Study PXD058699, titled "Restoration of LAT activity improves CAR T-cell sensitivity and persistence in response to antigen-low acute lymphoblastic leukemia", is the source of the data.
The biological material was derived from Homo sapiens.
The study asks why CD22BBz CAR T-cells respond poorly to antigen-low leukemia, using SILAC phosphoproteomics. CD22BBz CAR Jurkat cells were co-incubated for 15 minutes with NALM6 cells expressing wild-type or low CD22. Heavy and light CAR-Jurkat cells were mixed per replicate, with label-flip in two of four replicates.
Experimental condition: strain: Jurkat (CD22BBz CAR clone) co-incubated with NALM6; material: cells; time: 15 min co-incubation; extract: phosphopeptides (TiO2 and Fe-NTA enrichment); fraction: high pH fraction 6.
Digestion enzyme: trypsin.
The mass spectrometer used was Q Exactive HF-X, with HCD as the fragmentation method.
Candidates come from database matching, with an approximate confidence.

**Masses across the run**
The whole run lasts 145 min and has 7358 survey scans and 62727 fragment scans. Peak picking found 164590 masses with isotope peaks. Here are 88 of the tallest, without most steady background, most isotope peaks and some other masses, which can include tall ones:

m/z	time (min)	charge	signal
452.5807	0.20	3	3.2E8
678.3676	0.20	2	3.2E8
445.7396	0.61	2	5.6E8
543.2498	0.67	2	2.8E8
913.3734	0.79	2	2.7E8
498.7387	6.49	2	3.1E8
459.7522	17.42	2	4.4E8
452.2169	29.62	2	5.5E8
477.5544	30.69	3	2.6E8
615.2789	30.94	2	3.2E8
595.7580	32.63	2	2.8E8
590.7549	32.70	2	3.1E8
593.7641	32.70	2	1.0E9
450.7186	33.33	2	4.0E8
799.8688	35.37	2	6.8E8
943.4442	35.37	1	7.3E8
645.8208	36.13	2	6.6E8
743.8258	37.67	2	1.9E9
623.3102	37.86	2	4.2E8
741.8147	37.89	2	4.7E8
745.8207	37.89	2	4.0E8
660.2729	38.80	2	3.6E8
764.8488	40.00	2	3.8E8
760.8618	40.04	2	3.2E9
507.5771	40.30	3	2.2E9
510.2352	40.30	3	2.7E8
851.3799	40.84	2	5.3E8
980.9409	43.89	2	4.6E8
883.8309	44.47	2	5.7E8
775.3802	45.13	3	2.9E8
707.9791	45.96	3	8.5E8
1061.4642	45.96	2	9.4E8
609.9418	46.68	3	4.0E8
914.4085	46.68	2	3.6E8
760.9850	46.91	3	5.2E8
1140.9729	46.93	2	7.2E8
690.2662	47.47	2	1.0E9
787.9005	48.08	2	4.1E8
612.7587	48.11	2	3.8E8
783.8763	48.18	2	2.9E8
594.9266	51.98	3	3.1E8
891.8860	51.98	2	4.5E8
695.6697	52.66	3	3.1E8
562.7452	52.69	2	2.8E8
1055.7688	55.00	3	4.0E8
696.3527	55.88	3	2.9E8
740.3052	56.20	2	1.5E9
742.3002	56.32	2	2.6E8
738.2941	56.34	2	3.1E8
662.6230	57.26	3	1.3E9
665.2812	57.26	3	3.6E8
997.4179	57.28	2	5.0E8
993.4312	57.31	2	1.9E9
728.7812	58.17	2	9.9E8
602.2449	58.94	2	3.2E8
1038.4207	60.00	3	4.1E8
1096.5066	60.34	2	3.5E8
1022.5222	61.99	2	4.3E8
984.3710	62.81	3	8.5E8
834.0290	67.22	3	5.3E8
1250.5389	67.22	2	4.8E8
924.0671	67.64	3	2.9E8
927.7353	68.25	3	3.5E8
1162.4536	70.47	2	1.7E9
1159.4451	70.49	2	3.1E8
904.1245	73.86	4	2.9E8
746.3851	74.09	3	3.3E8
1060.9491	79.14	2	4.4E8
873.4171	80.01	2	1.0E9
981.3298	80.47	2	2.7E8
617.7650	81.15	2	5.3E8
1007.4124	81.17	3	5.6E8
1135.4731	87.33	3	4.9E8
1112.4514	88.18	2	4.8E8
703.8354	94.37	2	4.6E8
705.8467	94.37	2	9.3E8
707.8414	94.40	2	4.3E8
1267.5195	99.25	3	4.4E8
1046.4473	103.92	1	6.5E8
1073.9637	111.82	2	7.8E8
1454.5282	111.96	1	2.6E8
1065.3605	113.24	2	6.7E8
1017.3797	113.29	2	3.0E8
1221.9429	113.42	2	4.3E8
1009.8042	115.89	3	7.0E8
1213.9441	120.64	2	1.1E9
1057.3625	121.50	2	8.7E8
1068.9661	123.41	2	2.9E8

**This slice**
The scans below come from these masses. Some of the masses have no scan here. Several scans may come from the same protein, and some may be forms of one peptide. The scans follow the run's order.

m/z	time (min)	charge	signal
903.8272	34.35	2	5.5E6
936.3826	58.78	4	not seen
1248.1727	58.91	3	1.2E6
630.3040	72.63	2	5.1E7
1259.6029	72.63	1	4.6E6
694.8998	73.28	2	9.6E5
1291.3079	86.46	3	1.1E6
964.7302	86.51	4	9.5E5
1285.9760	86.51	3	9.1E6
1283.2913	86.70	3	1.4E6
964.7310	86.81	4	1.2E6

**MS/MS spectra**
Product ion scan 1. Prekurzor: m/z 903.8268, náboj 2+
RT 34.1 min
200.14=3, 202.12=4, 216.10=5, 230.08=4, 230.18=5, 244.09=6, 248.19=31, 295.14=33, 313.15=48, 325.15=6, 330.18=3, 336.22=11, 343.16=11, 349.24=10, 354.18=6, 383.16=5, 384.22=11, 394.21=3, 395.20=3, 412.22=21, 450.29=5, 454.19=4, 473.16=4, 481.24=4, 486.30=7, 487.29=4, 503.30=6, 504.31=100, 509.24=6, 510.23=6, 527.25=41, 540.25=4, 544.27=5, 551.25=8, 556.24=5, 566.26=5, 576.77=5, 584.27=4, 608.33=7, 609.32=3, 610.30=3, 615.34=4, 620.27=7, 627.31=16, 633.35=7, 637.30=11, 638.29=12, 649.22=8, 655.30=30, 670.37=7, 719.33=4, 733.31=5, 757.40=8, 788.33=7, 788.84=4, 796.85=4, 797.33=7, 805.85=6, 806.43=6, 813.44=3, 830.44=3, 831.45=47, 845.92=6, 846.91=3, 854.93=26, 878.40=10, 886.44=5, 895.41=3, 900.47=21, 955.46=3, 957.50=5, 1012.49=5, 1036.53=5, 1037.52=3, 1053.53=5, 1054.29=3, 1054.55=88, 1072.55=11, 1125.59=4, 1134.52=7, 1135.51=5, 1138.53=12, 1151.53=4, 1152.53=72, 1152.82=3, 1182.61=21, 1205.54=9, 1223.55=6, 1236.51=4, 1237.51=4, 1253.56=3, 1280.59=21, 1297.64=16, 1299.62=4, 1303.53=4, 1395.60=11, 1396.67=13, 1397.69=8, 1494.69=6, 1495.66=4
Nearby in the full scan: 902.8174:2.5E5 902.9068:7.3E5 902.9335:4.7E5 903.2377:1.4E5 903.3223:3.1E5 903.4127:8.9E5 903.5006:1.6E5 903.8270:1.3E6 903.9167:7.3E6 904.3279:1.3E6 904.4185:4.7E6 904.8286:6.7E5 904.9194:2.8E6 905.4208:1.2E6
Proposed peptide: GADNDGS[Phospho]GS[Phospho]ESGYTTPK[Label:2H(4)]
ID confidence: 0.90
Also possible: nothing close
Explained peaks: y2 (248.19); y3 (349.24); y4 (450.29); y6 (670.37); y7 (757.40); y8 (886.44); b3 (244.09); b5 (473.16); y2-H2O (230.18); y9-H3PO4 (955.46); y10-H3PO4 (1012.49); y12-H3PO4 (1236.51); a3 (216.10); y12-H3PO4+i (1237.51)

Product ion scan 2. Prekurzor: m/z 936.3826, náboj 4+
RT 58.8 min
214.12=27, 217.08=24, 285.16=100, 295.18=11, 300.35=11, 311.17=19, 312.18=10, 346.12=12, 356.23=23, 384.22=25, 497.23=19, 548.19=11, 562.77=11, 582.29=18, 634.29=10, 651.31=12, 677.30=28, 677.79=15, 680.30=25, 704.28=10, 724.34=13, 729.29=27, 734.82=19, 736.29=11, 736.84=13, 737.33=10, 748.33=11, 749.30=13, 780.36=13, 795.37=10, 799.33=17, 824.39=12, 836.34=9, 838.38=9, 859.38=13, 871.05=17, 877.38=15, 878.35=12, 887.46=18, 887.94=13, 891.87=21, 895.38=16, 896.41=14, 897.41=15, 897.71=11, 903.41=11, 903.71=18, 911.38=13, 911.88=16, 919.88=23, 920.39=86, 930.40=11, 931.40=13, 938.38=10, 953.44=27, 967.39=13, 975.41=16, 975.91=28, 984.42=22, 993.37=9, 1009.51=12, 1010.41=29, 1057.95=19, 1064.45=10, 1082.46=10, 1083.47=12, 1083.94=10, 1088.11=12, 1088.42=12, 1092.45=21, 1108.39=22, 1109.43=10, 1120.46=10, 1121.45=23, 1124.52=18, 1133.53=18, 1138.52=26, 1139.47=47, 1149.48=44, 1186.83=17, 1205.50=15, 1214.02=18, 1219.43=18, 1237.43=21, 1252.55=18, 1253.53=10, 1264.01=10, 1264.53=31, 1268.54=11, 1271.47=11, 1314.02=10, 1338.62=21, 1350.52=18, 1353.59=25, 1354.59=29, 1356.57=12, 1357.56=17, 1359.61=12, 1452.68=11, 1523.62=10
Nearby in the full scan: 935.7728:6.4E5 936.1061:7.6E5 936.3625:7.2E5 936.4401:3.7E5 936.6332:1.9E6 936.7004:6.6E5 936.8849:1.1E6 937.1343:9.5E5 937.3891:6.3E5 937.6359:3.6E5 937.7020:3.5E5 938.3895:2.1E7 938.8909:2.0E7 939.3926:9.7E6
Proposed peptide: AVNVSEESDWTENS[Phospho]FQGGQEDGGDDK[Label:2H(4)]ENHGEC[Carbamidomethyl]K[Label:2H(4)]
ID confidence: 0.95
Also possible: AVNVSEESDWT[Phospho]ENSFQGGQEDGGDDK[Label:2H(4)]ENHGEC[Carbamidomethyl]K[Label:2H(4)] 0.05
These differ only in where the modification sits.
Explained peaks, assuming the first: y2 (311.17); y4 (497.23); y5 (634.29); y6 (748.33); y7 (877.38); y9 (1124.52); y9²⁺ (562.77); y12 (1353.59); y12²⁺ (677.30); y13²⁺ (734.82); y14²⁺ (799.33); y16²⁺ (891.87); y17²⁺ (920.39); y18²⁺ (984.42); y19²⁺ (1057.95); b3 (285.16); b4 (384.22); b9 (931.40); y7-H2O (859.38); y17-H2O²⁺ (911.38); y18-H2O²⁺ (975.41); y18-NH3²⁺ (975.91); y20-H3PO4²⁺ (1092.45); y21-H3PO4²⁺ (1149.48); y23-H3PO4²⁺ (1264.53); y24-H3PO4²⁺ (1357.56); b6-H2O (582.29); a4 (356.23); a9 (903.41); parent-H3PO4⁴⁺ (911.88); int. VN (214.12); int. SE (217.08); int. SEE (346.12); y12+i (1354.59)

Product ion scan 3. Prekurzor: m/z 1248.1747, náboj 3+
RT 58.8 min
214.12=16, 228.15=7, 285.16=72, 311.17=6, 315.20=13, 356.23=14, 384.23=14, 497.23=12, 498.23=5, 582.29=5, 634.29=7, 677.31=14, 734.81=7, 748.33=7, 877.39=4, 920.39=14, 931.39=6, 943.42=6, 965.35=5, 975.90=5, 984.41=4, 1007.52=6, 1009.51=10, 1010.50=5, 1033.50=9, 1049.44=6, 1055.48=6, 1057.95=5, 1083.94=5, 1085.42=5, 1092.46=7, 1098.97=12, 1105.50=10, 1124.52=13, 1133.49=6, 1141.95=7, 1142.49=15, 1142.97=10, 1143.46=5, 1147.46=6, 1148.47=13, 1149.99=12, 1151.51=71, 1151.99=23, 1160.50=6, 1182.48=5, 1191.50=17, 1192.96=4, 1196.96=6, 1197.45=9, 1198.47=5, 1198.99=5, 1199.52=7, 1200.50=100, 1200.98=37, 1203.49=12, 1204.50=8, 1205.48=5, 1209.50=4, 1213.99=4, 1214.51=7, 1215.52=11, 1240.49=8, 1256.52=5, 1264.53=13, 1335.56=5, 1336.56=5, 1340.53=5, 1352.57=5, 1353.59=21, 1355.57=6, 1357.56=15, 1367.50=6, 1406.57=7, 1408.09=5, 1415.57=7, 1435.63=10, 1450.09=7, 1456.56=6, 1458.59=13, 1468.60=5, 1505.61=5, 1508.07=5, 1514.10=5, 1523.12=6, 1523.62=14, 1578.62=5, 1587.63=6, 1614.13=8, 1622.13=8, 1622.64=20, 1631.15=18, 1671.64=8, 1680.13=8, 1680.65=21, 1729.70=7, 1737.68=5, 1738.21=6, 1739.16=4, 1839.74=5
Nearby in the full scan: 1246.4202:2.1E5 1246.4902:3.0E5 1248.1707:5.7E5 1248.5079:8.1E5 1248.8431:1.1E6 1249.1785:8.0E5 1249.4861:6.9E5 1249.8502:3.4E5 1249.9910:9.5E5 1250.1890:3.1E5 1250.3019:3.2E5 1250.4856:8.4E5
The same neutral mass as scan 2, in a different charge state and at about the same time. Recurring here: scan 2's y7, y9, y12, y12²⁺, y13²⁺, y17²⁺, y18²⁺ and y19²⁺.
Proposed peptide: AVNVSEESDWTENS[Phospho]FQGGQEDGGDDK[Label:2H(4)]ENHGEC[Carbamidomethyl]K[Label:2H(4)]
ID confidence: 0.95
Also possible: nothing close
Explained peaks: y2 (311.17); y4 (497.23); y5 (634.29); y6 (748.33); y7 (877.39); y8 (1009.51); y9 (1124.52); y12 (1353.59); y12²⁺ (677.31); y13 (1468.60); y13²⁺ (734.81); y17 (1839.74); y17²⁺ (920.39); y18²⁺ (984.41); y19²⁺ (1057.95); y21²⁺ (1198.47); y24²⁺ (1406.57); y29²⁺ (1680.13); y30²⁺ (1729.70); b3 (285.16); b4 (384.23); b9 (931.39); y12-H2O (1335.56); y12-NH3 (1336.56); y18-NH3²⁺ (975.90); y19-NH3²⁺ (1049.44); y20-H3PO4²⁺ (1092.46); y22-H3PO4²⁺ (1213.99); y23-H3PO4²⁺ (1264.53); y24-H3PO4²⁺ (1357.56); y26-H3PO4²⁺ (1458.59); y27-H3PO4²⁺ (1523.12); y28-H3PO4²⁺ (1587.63); y29-H3PO4²⁺ (1631.15); y29-NH3²⁺ (1671.64); y31-H3PO4²⁺ (1737.68); b6-H2O (582.29); b11-H2O (1200.50); a4 (356.23); parent-H3PO4³⁺ (1215.52); int. VN (214.12); y27-H3PO4²⁺+i (1523.62)

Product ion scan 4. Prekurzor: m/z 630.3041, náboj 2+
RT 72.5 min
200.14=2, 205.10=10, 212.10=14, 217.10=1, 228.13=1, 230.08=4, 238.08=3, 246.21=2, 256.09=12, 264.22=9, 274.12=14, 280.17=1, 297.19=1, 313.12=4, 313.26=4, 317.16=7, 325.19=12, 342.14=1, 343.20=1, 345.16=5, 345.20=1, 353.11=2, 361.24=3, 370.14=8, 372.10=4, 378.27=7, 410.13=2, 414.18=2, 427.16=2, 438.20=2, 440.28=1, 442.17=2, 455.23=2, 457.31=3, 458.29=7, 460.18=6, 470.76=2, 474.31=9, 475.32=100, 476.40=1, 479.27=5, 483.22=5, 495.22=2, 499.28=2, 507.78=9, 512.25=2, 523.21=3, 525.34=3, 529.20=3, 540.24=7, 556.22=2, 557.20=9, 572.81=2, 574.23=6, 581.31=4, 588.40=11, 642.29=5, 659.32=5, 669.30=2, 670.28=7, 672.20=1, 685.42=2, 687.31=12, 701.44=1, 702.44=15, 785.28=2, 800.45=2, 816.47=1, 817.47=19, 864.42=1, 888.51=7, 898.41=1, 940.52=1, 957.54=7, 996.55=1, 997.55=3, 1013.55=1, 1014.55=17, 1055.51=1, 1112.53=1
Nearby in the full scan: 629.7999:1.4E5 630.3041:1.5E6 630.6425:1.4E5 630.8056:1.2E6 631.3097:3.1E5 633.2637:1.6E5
Proposed peptide: FGS[Phospho]ADNIPNLK[Label:2H(4)]
ID confidence: 0.99
Also possible: nothing close
Explained peaks: y2 (264.22); y3 (378.27); y4 (475.32); y5 (588.40); y6 (702.44); y7 (817.47); y8 (888.51); y9 (1055.51); y10 (1112.53); b2 (205.10); b3 (372.10); b6 (672.20); y2-H2O (246.21); y3-NH3 (361.24); y4-H2O (457.31); y4-NH3 (458.29); y6-NH3 (685.42); y7-NH3 (800.45); y9-H3PO4 (957.54); y9-H3PO4²⁺ (479.27); y10-H3PO4 (1014.55); y10-H3PO4²⁺ (507.78); b3-H3PO4 (274.12); b4-H3PO4 (345.16); b5-H3PO4 (460.18); b6-H3PO4 (574.23); b7-H3PO4 (687.31); b9-H3PO4 (898.41); parent-H3PO4²⁺ (581.31); int. NI-CO (200.14); int. PN (212.10); int. NI (228.13); int. DN (230.08); int. NIP (325.19)

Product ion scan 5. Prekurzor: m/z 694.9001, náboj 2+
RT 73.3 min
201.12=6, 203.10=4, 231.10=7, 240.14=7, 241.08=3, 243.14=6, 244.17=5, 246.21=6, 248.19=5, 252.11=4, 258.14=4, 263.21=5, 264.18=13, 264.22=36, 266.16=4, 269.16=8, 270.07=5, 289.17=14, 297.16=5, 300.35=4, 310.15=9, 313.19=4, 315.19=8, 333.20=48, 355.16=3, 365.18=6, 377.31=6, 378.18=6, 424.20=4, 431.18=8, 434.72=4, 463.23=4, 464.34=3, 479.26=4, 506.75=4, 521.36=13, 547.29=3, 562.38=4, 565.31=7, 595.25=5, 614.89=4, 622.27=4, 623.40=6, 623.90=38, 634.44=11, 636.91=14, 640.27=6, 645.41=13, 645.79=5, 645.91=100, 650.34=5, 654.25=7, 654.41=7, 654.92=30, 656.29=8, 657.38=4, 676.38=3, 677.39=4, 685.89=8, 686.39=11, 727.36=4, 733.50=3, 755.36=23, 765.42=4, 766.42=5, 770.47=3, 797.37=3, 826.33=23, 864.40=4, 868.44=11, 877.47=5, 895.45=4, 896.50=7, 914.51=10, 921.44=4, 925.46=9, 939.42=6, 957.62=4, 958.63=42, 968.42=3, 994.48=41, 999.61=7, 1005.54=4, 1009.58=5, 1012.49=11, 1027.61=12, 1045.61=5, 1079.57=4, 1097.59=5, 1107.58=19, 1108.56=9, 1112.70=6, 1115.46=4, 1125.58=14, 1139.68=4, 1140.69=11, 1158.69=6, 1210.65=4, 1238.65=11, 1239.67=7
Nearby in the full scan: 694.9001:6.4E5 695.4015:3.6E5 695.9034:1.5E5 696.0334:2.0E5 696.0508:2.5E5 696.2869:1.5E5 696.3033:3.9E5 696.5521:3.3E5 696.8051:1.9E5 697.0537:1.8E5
Proposed peptide: R[Label:13C(6)]TS[Phospho]PQVLGSILK[Label:2H(4)]
ID confidence: 0.98
Also possible: nothing close
Explained peaks: y2 (264.22); y3 (377.31); y4 (464.34); y5 (521.36); y6 (634.44); y7 (733.50); y9 (958.63); b2 (264.18); b3 (431.18); b5 (656.29); b6 (755.36); b6²⁺ (378.18); b7 (868.44); b7²⁺ (434.72); b8 (925.46); b8²⁺ (463.23); b9 (1012.49); b9²⁺ (506.75); b10 (1125.58); b11 (1238.65); y2-H2O (246.21); b3-H3PO4 (333.20); b6-H3PO4 (657.38); b7-H3PO4 (770.47); b9-H3PO4 (914.51); b9-H2O (994.48); b10-H3PO4 (1027.61); b10-H2O (1107.58); b10-NH3 (1108.56); b11-H3PO4 (1140.69); a6 (727.36); a10 (1097.59); parent-H3PO4²⁺ (645.91); parent-H2O²⁺ (685.89); parent-NH3²⁺ (686.39); int. SI (201.12); int. LGS-H2O (240.14); int. LGS (258.14)

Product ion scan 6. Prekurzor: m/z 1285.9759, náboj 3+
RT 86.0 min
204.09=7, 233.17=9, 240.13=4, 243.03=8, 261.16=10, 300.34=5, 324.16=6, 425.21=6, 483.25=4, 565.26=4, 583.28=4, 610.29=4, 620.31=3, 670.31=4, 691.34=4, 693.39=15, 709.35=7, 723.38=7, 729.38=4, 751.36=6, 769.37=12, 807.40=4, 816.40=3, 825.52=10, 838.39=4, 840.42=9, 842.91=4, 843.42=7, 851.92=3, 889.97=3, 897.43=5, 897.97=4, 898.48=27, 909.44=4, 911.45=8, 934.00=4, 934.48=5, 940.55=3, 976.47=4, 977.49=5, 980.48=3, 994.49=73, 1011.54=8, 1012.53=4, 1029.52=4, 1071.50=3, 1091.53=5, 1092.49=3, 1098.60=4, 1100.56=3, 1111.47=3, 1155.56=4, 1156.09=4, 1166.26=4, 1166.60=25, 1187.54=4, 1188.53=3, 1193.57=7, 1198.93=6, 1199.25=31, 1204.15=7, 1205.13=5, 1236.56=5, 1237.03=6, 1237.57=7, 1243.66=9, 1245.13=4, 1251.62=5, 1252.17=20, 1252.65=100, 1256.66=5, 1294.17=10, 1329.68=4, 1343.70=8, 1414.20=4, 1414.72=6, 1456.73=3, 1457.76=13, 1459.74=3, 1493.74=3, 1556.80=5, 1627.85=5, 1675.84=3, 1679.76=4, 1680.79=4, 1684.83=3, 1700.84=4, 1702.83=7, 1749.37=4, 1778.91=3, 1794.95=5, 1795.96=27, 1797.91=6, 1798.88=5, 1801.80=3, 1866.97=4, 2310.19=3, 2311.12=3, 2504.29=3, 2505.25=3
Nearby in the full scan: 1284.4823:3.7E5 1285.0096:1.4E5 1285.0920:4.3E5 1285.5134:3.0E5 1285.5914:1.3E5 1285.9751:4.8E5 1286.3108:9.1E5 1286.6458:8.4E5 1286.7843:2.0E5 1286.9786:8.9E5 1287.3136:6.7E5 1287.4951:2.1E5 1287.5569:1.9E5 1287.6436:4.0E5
Proposed peptide: IFPPETSASVAAT[Phospho]PPPSTASAPAAVNSSASADK[Label:2H(4)]PLSNMK[Label:2H(4)]
ID confidence: 0.99
Also possible: nothing close
Explained peaks: y4 (483.25); y6 (693.39); y7 (825.52); y8 (940.55); y10 (1098.60); y12 (1256.66); y13 (1343.70); y14 (1457.76); y14²⁺ (729.38); y15 (1556.80); y16 (1627.85); y18 (1795.96); y18²⁺ (898.48); y19 (1866.97); y19²⁺ (934.00); y20²⁺ (977.49); y24 (2310.19); y26 (2504.29); y26²⁺ (1252.65); y29²⁺ (1414.20); y37³⁺ (1199.25); b2 (261.16); b8 (843.42); b10 (1029.52); b11 (1100.56); y18-NH3 (1778.91); y18-NH3²⁺ (889.97); y26-H2O²⁺ (1243.66); y27-H3PO4²⁺ (1294.17); y28-H3PO4²⁺ (1329.68); y30-H3PO4²⁺ (1414.72); y32-H3PO4²⁺ (1493.74); y36-H3PO4²⁺ (1700.84); y37-H3PO4²⁺ (1749.37); a2 (233.17); int. APA (240.13); int. PPE (324.16); int. PPET (425.21); int. PPETSA (583.28)

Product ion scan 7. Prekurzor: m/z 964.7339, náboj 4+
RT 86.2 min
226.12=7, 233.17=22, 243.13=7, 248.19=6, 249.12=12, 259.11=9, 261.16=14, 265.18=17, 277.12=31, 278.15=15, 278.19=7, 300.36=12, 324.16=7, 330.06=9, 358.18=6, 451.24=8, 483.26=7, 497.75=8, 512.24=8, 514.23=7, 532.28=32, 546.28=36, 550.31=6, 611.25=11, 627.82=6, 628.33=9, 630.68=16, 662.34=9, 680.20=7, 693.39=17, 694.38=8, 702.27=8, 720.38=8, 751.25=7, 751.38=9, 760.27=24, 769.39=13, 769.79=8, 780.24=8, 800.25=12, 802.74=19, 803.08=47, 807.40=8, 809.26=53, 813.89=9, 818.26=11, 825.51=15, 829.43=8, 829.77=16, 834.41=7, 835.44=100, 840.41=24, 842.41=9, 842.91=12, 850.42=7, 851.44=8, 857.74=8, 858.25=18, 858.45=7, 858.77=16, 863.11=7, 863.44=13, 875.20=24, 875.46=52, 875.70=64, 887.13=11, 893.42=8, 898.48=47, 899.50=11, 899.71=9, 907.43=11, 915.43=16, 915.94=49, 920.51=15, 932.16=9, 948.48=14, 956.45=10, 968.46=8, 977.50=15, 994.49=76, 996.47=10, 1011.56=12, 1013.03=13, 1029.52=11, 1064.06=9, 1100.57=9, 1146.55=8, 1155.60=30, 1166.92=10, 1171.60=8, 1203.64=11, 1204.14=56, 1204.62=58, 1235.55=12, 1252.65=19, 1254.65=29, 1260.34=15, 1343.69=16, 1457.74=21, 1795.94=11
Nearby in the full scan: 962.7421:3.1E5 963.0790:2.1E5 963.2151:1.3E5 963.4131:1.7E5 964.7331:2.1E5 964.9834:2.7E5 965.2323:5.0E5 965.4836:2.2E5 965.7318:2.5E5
The same neutral mass as scan 6, at another charge and at about the same time. Shared peaks include that scan's y6, y7, y13, y14, y18, y18²⁺, y20²⁺ and y26²⁺.
Proposed peptide: IFPPETSASVAAT[Phospho]PPPSTASAPAAVNSSASADK[Label:2H(4)]PLSNMK[Label:2H(4)]
ID confidence: 0.70
Also possible: IFPPETSAS[Phospho]VAATPPPSTASAPAAVNSSASADK[Label:2H(4)]PLSNMK[Label:2H(4)] 0.10; IFPPETS[Phospho]ASVAATPPPSTASAPAAVNSSASADK[Label:2H(4)]PLSNMK[Label:2H(4)] 0.05
These differ only in where the modification sits.
Explained peaks, assuming the first: y4 (483.26); y6 (693.39); y7 (825.51); y9 (1011.56); y13 (1343.69); y14 (1457.74); y18 (1795.94); y18²⁺ (898.48); y20²⁺ (977.50); y21²⁺ (1013.03); y24²⁺ (1155.60); y25²⁺ (1204.14); y25³⁺ (803.08); y26²⁺ (1252.65); y26³⁺ (835.44); y36³⁺ (1166.92); b2 (261.16); b10 (1029.52); b11 (1100.57); b12 (1171.60); y14-H2O²⁺ (720.38); b13-H3PO4 (1254.65); a2 (233.17); int. PPE (324.16)

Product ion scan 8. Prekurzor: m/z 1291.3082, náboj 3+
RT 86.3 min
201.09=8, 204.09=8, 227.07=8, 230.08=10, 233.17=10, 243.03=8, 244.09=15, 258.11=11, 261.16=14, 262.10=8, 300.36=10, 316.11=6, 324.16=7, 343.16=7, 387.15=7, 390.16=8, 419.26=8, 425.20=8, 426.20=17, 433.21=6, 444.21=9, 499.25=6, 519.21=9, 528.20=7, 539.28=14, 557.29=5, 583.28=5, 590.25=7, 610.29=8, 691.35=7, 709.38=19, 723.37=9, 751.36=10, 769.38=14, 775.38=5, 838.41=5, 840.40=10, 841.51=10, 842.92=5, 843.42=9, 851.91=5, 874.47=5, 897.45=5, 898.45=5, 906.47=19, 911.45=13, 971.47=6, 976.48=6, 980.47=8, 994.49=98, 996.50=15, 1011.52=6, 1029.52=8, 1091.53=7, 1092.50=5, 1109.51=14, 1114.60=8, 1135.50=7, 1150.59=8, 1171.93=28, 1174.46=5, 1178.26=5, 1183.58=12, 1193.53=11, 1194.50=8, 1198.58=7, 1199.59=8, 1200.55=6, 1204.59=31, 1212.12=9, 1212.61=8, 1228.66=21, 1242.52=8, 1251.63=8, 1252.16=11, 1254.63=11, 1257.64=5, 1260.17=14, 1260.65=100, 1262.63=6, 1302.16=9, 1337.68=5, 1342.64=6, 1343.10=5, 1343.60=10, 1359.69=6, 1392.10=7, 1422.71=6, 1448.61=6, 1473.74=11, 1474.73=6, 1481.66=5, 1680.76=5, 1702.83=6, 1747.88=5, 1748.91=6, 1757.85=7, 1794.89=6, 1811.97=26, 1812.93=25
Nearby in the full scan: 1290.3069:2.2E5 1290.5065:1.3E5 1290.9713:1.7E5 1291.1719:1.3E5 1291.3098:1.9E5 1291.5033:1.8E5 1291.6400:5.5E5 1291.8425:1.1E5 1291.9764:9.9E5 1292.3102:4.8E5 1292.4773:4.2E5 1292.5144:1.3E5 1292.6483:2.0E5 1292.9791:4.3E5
Relative to scan 6, this peptide measures about 16.00 Da heavier. The peaks in common include scan 6's b2, b8 and b10. Moved by the same mass: that scan's y4 to 499.25, y6 to 709.38, y7 to 841.51, y10 to 1114.60, y13 to 1359.69.
Proposed peptide: IFPPETSASVAAT[Phospho]PPPSTASAPAAVNSSASADK[Label:2H(4)]PLSNM[Oxidation]K[Label:2H(4)]
ID confidence: 0.90
Also possible: nothing close
Explained peaks: y4 (499.25); y6 (709.38); y7 (841.51); y10 (1114.60); y13 (1359.69); y14 (1473.74); y18²⁺ (906.47); y25²⁺ (1212.12); y26²⁺ (1260.65); y36²⁺ (1757.85); y37³⁺ (1204.59); b2 (261.16); b8 (843.42); b10 (1029.52); y18-CH4SO²⁺ (874.47); y26-H2O²⁺ (1251.63); y27-H3PO4²⁺ (1302.16); y27-NH3²⁺ (1342.64); y28-H3PO4²⁺ (1337.68); b10-H2O (1011.52); b13-H3PO4 (1254.63); a2 (233.17); int. PPE (324.16); int. PPET (425.20)

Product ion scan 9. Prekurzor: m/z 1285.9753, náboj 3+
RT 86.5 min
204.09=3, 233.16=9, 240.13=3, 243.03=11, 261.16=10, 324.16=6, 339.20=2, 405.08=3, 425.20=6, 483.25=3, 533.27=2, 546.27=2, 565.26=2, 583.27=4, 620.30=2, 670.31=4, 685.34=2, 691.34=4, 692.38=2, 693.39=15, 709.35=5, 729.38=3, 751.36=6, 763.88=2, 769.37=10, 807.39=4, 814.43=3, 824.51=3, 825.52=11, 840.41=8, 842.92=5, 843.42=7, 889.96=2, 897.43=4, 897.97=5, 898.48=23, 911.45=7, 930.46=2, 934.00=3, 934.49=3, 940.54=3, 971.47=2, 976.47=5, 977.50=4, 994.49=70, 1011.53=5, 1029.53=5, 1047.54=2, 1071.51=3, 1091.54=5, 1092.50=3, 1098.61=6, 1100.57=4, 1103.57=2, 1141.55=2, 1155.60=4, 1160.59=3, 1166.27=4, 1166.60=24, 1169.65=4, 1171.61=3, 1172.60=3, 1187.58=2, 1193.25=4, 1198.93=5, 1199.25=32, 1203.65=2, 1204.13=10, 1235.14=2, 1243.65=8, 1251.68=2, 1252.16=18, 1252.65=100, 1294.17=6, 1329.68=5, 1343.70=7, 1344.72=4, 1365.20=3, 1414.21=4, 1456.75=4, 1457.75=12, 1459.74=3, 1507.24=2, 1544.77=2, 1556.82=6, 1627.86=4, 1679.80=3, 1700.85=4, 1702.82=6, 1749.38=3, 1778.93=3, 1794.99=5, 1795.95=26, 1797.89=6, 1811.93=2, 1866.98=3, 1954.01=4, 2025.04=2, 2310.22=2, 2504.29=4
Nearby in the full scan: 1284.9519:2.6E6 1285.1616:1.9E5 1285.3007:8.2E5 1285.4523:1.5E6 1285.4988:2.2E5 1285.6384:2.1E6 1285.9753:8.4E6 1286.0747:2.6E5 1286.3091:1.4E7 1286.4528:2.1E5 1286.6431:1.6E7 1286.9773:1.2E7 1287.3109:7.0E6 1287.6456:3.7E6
Same precursor as scan 6 and at about the same time. Shared peaks include that scan's y19, y19²⁺, y20²⁺, y24, y26, y26²⁺, y29²⁺ and y37³⁺.
Proposed peptide: IFPPETSASVAAT[Phospho]PPPSTASAPAAVNSSASADK[Label:2H(4)]PLSNMK[Label:2H(4)]
ID confidence: 0.99
Also possible: nothing close
Explained peaks: y4 (483.25); y6 (693.39); y7 (825.52); y8 (940.54); y10 (1098.61); y11 (1169.65); y13 (1343.70); y14 (1457.75); y14²⁺ (729.38); y15 (1556.82); y16 (1627.86); y16²⁺ (814.43); y18 (1795.95); y18²⁺ (898.48); y19 (1866.98); y19²⁺ (934.00); y20 (1954.01); y20²⁺ (977.50); y21 (2025.04); y24 (2310.22); y24²⁺ (1155.60); y25²⁺ (1204.13); y26 (2504.29); y26²⁺ (1252.65); y29²⁺ (1414.21); y31²⁺ (1507.24); y37³⁺ (1199.25); b2 (261.16); b8 (843.42); b9 (930.46); b10 (1029.53); b11 (1100.57); b12 (1171.61); y18-NH3 (1778.93); y18-NH3²⁺ (889.96); y26-H2O²⁺ (1243.65); y27-H3PO4²⁺ (1294.17); y28-H3PO4²⁺ (1329.68); y29-H3PO4²⁺ (1365.20); y36-H3PO4²⁺ (1700.85); y37-H3PO4²⁺ (1749.38); b10-H2O (1011.53); a2 (233.16); int. APA (240.13); int. PPE (324.16); int. PAAV (339.20); int. PPET (425.20); int. PPETSA (583.27)

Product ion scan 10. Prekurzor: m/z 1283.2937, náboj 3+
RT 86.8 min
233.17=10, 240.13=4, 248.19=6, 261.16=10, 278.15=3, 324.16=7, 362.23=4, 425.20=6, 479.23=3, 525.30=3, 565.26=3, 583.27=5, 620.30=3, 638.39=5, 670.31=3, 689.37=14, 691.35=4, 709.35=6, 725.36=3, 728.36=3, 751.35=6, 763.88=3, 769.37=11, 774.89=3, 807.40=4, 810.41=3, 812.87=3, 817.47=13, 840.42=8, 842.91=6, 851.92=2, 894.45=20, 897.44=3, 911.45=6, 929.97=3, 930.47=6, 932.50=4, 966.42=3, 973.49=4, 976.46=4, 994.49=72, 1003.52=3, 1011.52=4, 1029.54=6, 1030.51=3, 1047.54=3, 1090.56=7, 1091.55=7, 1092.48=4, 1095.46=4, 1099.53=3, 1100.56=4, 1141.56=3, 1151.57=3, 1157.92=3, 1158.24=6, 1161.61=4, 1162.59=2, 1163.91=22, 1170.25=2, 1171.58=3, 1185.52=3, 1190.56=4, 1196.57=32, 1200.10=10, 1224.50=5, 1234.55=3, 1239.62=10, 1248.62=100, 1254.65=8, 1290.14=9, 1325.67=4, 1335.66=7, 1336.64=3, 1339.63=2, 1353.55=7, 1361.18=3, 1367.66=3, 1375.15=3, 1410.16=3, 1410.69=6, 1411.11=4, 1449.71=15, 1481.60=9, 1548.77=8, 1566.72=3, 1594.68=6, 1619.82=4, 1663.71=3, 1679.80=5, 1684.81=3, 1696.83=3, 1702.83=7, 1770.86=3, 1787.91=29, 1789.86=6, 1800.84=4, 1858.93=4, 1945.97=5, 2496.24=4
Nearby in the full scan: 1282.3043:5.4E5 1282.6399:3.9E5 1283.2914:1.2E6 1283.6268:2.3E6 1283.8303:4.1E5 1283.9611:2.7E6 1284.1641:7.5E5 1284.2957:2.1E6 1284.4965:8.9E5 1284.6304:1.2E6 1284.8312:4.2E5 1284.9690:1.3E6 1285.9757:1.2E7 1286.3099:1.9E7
Compared with scan 9, the neutral mass is about 8.04 Da lighter. The peaks in common include scan 9's b2, b9, b10, b11 and b12. Moved by the same mass: that scan's y7 to 817.47, y8 to 932.50, y10 to 1090.56, y11 to 1161.61, y13 to 1335.66.
Proposed peptide: IFPPETSASVAAT[Phospho]PPPSTASAPAAVNSSASADKPLSNMK
ID confidence: 0.95
Also possible: nothing close
Explained peaks: y2 (278.15); y4 (479.23); y6 (689.37); y7 (817.47); y8 (932.50); y9 (1003.52); y10 (1090.56); y11 (1161.61); y12 (1248.62); y13 (1335.66); y14 (1449.71); y14²⁺ (725.36); y15 (1548.77); y15²⁺ (774.89); y16 (1619.82); y16²⁺ (810.41); y18 (1787.91); y18²⁺ (894.45); y19 (1858.93); y19²⁺ (929.97); y20 (1945.97); y20²⁺ (973.49); y24²⁺ (1151.57); y25²⁺ (1200.10); y26 (2496.24); y29²⁺ (1410.16); y37³⁺ (1196.57); b2 (261.16); b9 (930.47); b10 (1029.54); b11 (1100.56); b12 (1171.58); y18-NH3 (1770.86); y26-H2O²⁺ (1239.62); y27-H3PO4²⁺ (1290.14); y28-H3PO4²⁺ (1325.67); y29-H3PO4²⁺ (1361.18); y30-H3PO4²⁺ (1410.69); y36-H3PO4²⁺ (1696.83); b10-H2O (1011.52); b13-H3PO4 (1254.65); a2 (233.17); int. APA (240.13); int. PPE (324.16); int. PPET (425.20); int. PPETSA (583.27)

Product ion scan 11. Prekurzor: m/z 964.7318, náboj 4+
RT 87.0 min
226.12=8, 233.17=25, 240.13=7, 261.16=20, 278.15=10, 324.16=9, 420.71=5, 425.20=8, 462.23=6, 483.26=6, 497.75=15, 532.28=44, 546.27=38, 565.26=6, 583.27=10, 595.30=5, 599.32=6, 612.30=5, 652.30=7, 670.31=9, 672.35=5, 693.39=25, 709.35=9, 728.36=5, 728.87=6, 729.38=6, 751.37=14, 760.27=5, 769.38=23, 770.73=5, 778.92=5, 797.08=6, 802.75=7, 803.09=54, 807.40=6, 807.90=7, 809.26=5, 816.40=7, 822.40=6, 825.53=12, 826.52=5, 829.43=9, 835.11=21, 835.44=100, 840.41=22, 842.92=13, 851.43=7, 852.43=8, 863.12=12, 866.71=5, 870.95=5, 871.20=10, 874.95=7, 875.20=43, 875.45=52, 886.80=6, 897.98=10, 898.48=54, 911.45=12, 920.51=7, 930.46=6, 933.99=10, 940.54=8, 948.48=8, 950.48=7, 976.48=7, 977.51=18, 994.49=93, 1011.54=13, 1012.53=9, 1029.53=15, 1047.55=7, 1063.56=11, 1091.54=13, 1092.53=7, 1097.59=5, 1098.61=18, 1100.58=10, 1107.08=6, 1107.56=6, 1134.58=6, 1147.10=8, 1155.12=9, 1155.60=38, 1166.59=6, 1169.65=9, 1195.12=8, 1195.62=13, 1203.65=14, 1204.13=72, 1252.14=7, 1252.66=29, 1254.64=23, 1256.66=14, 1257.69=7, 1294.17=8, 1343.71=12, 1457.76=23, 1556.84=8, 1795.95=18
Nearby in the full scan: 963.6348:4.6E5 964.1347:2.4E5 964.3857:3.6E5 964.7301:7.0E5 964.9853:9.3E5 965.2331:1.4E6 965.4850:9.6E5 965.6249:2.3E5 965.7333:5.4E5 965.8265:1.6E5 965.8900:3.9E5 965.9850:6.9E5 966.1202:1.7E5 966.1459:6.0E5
The same neutral mass as scan 9, in a different charge state. Shared peaks include that scan's y15, y18, y18²⁺, y19²⁺, y20²⁺, y24²⁺, y25²⁺ and y26²⁺.
Proposed peptide: IFPPETSASVAAT[Phospho]PPPSTASAPAAVNSSASADK[Label:2H(4)]PLSNMK[Label:2H(4)]
ID confidence: 0.98
Also possible: nothing close
Explained peaks: y4 (483.26); y6 (693.39); y8 (940.54); y10 (1098.61); y11 (1169.65); y12 (1256.66); y13 (1343.71); y13²⁺ (672.35); y14 (1457.76); y14²⁺ (729.38); y15 (1556.84); y15²⁺ (778.92); y18 (1795.95); y18²⁺ (898.48); y18³⁺ (599.32); y19²⁺ (933.99); y20²⁺ (977.51); y22²⁺ (1063.56); y23²⁺ (1107.08); y24²⁺ (1155.60); y24³⁺ (770.73); y25²⁺ (1204.13); y25³⁺ (803.09); y26²⁺ (1252.66); y26³⁺ (835.44); y34³⁺ (1091.54); b2 (261.16); b9 (930.46); b10 (1029.53); b11 (1100.58); y24-NH3²⁺ (1147.10); y25-H2O²⁺ (1195.12); y25-NH3²⁺ (1195.62); y27-H3PO4²⁺ (1294.17); b13-H3PO4 (1254.64); a2 (233.17); int. APA (240.13); int. PPE (324.16); int. PPET (425.20); int. PPETSA (583.27)

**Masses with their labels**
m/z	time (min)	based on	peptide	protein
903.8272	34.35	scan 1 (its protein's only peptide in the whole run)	GADNDGS[Phospho]GS[Phospho]ESGYTTPK[Label:2H(4)]	NUFIP2 (rests on one peptide)
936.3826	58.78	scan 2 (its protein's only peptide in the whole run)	AVNVSEESDWTENS[Phospho]FQGGQEDGGDDK[Label:2H(4)]ENHGEC[Carbamidomethyl]K[Label:2H(4)] (site uncertain)	PPM1E (rests on one peptide)
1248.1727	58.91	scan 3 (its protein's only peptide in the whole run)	AVNVSEESDWTENS[Phospho]FQGGQEDGGDDK[Label:2H(4)]ENHGEC[Carbamidomethyl]K[Label:2H(4)]	PPM1E (rests on one peptide)
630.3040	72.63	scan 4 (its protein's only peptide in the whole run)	FGS[Phospho]ADNIPNLK[Label:2H(4)]	TMCC1 (rests on one peptide)
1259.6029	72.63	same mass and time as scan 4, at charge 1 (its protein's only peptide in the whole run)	FGS[Phospho]ADNIPNLK[Label:2H(4)]	TMCC1 (rests on one peptide)
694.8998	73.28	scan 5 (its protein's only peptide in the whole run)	R[Label:13C(6)]TS[Phospho]PQVLGSILK[Label:2H(4)]	NUFIP2 (rests on one peptide)
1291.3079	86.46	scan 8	IFPPETSASVAAT[Phospho]PPPSTASAPAAVNSSASADK[Label:2H(4)]PLSNM[Oxidation]K[Label:2H(4)]	PARP1
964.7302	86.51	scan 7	IFPPETSASVAAT[Phospho]PPPSTASAPAAVNSSASADK[Label:2H(4)]PLSNMK[Label:2H(4)] (site uncertain)	PARP1
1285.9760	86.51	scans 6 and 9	IFPPETSASVAAT[Phospho]PPPSTASAPAAVNSSASADK[Label:2H(4)]PLSNMK[Label:2H(4)]	PARP1
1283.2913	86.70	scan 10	IFPPETSASVAAT[Phospho]PPPSTASAPAAVNSSASADKPLSNMK	PARP1
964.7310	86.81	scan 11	IFPPETSASVAAT[Phospho]PPPSTASAPAAVNSSASADK[Label:2H(4)]PLSNMK[Label:2H(4)]	PARP1

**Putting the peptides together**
- Scans 1 and 5: 2 peptides of FMR1-interacting protein NUFIP2 (NUFIP2, Q7Z417). These scans cover residues 206-222 and 570-581 of its 695 residues.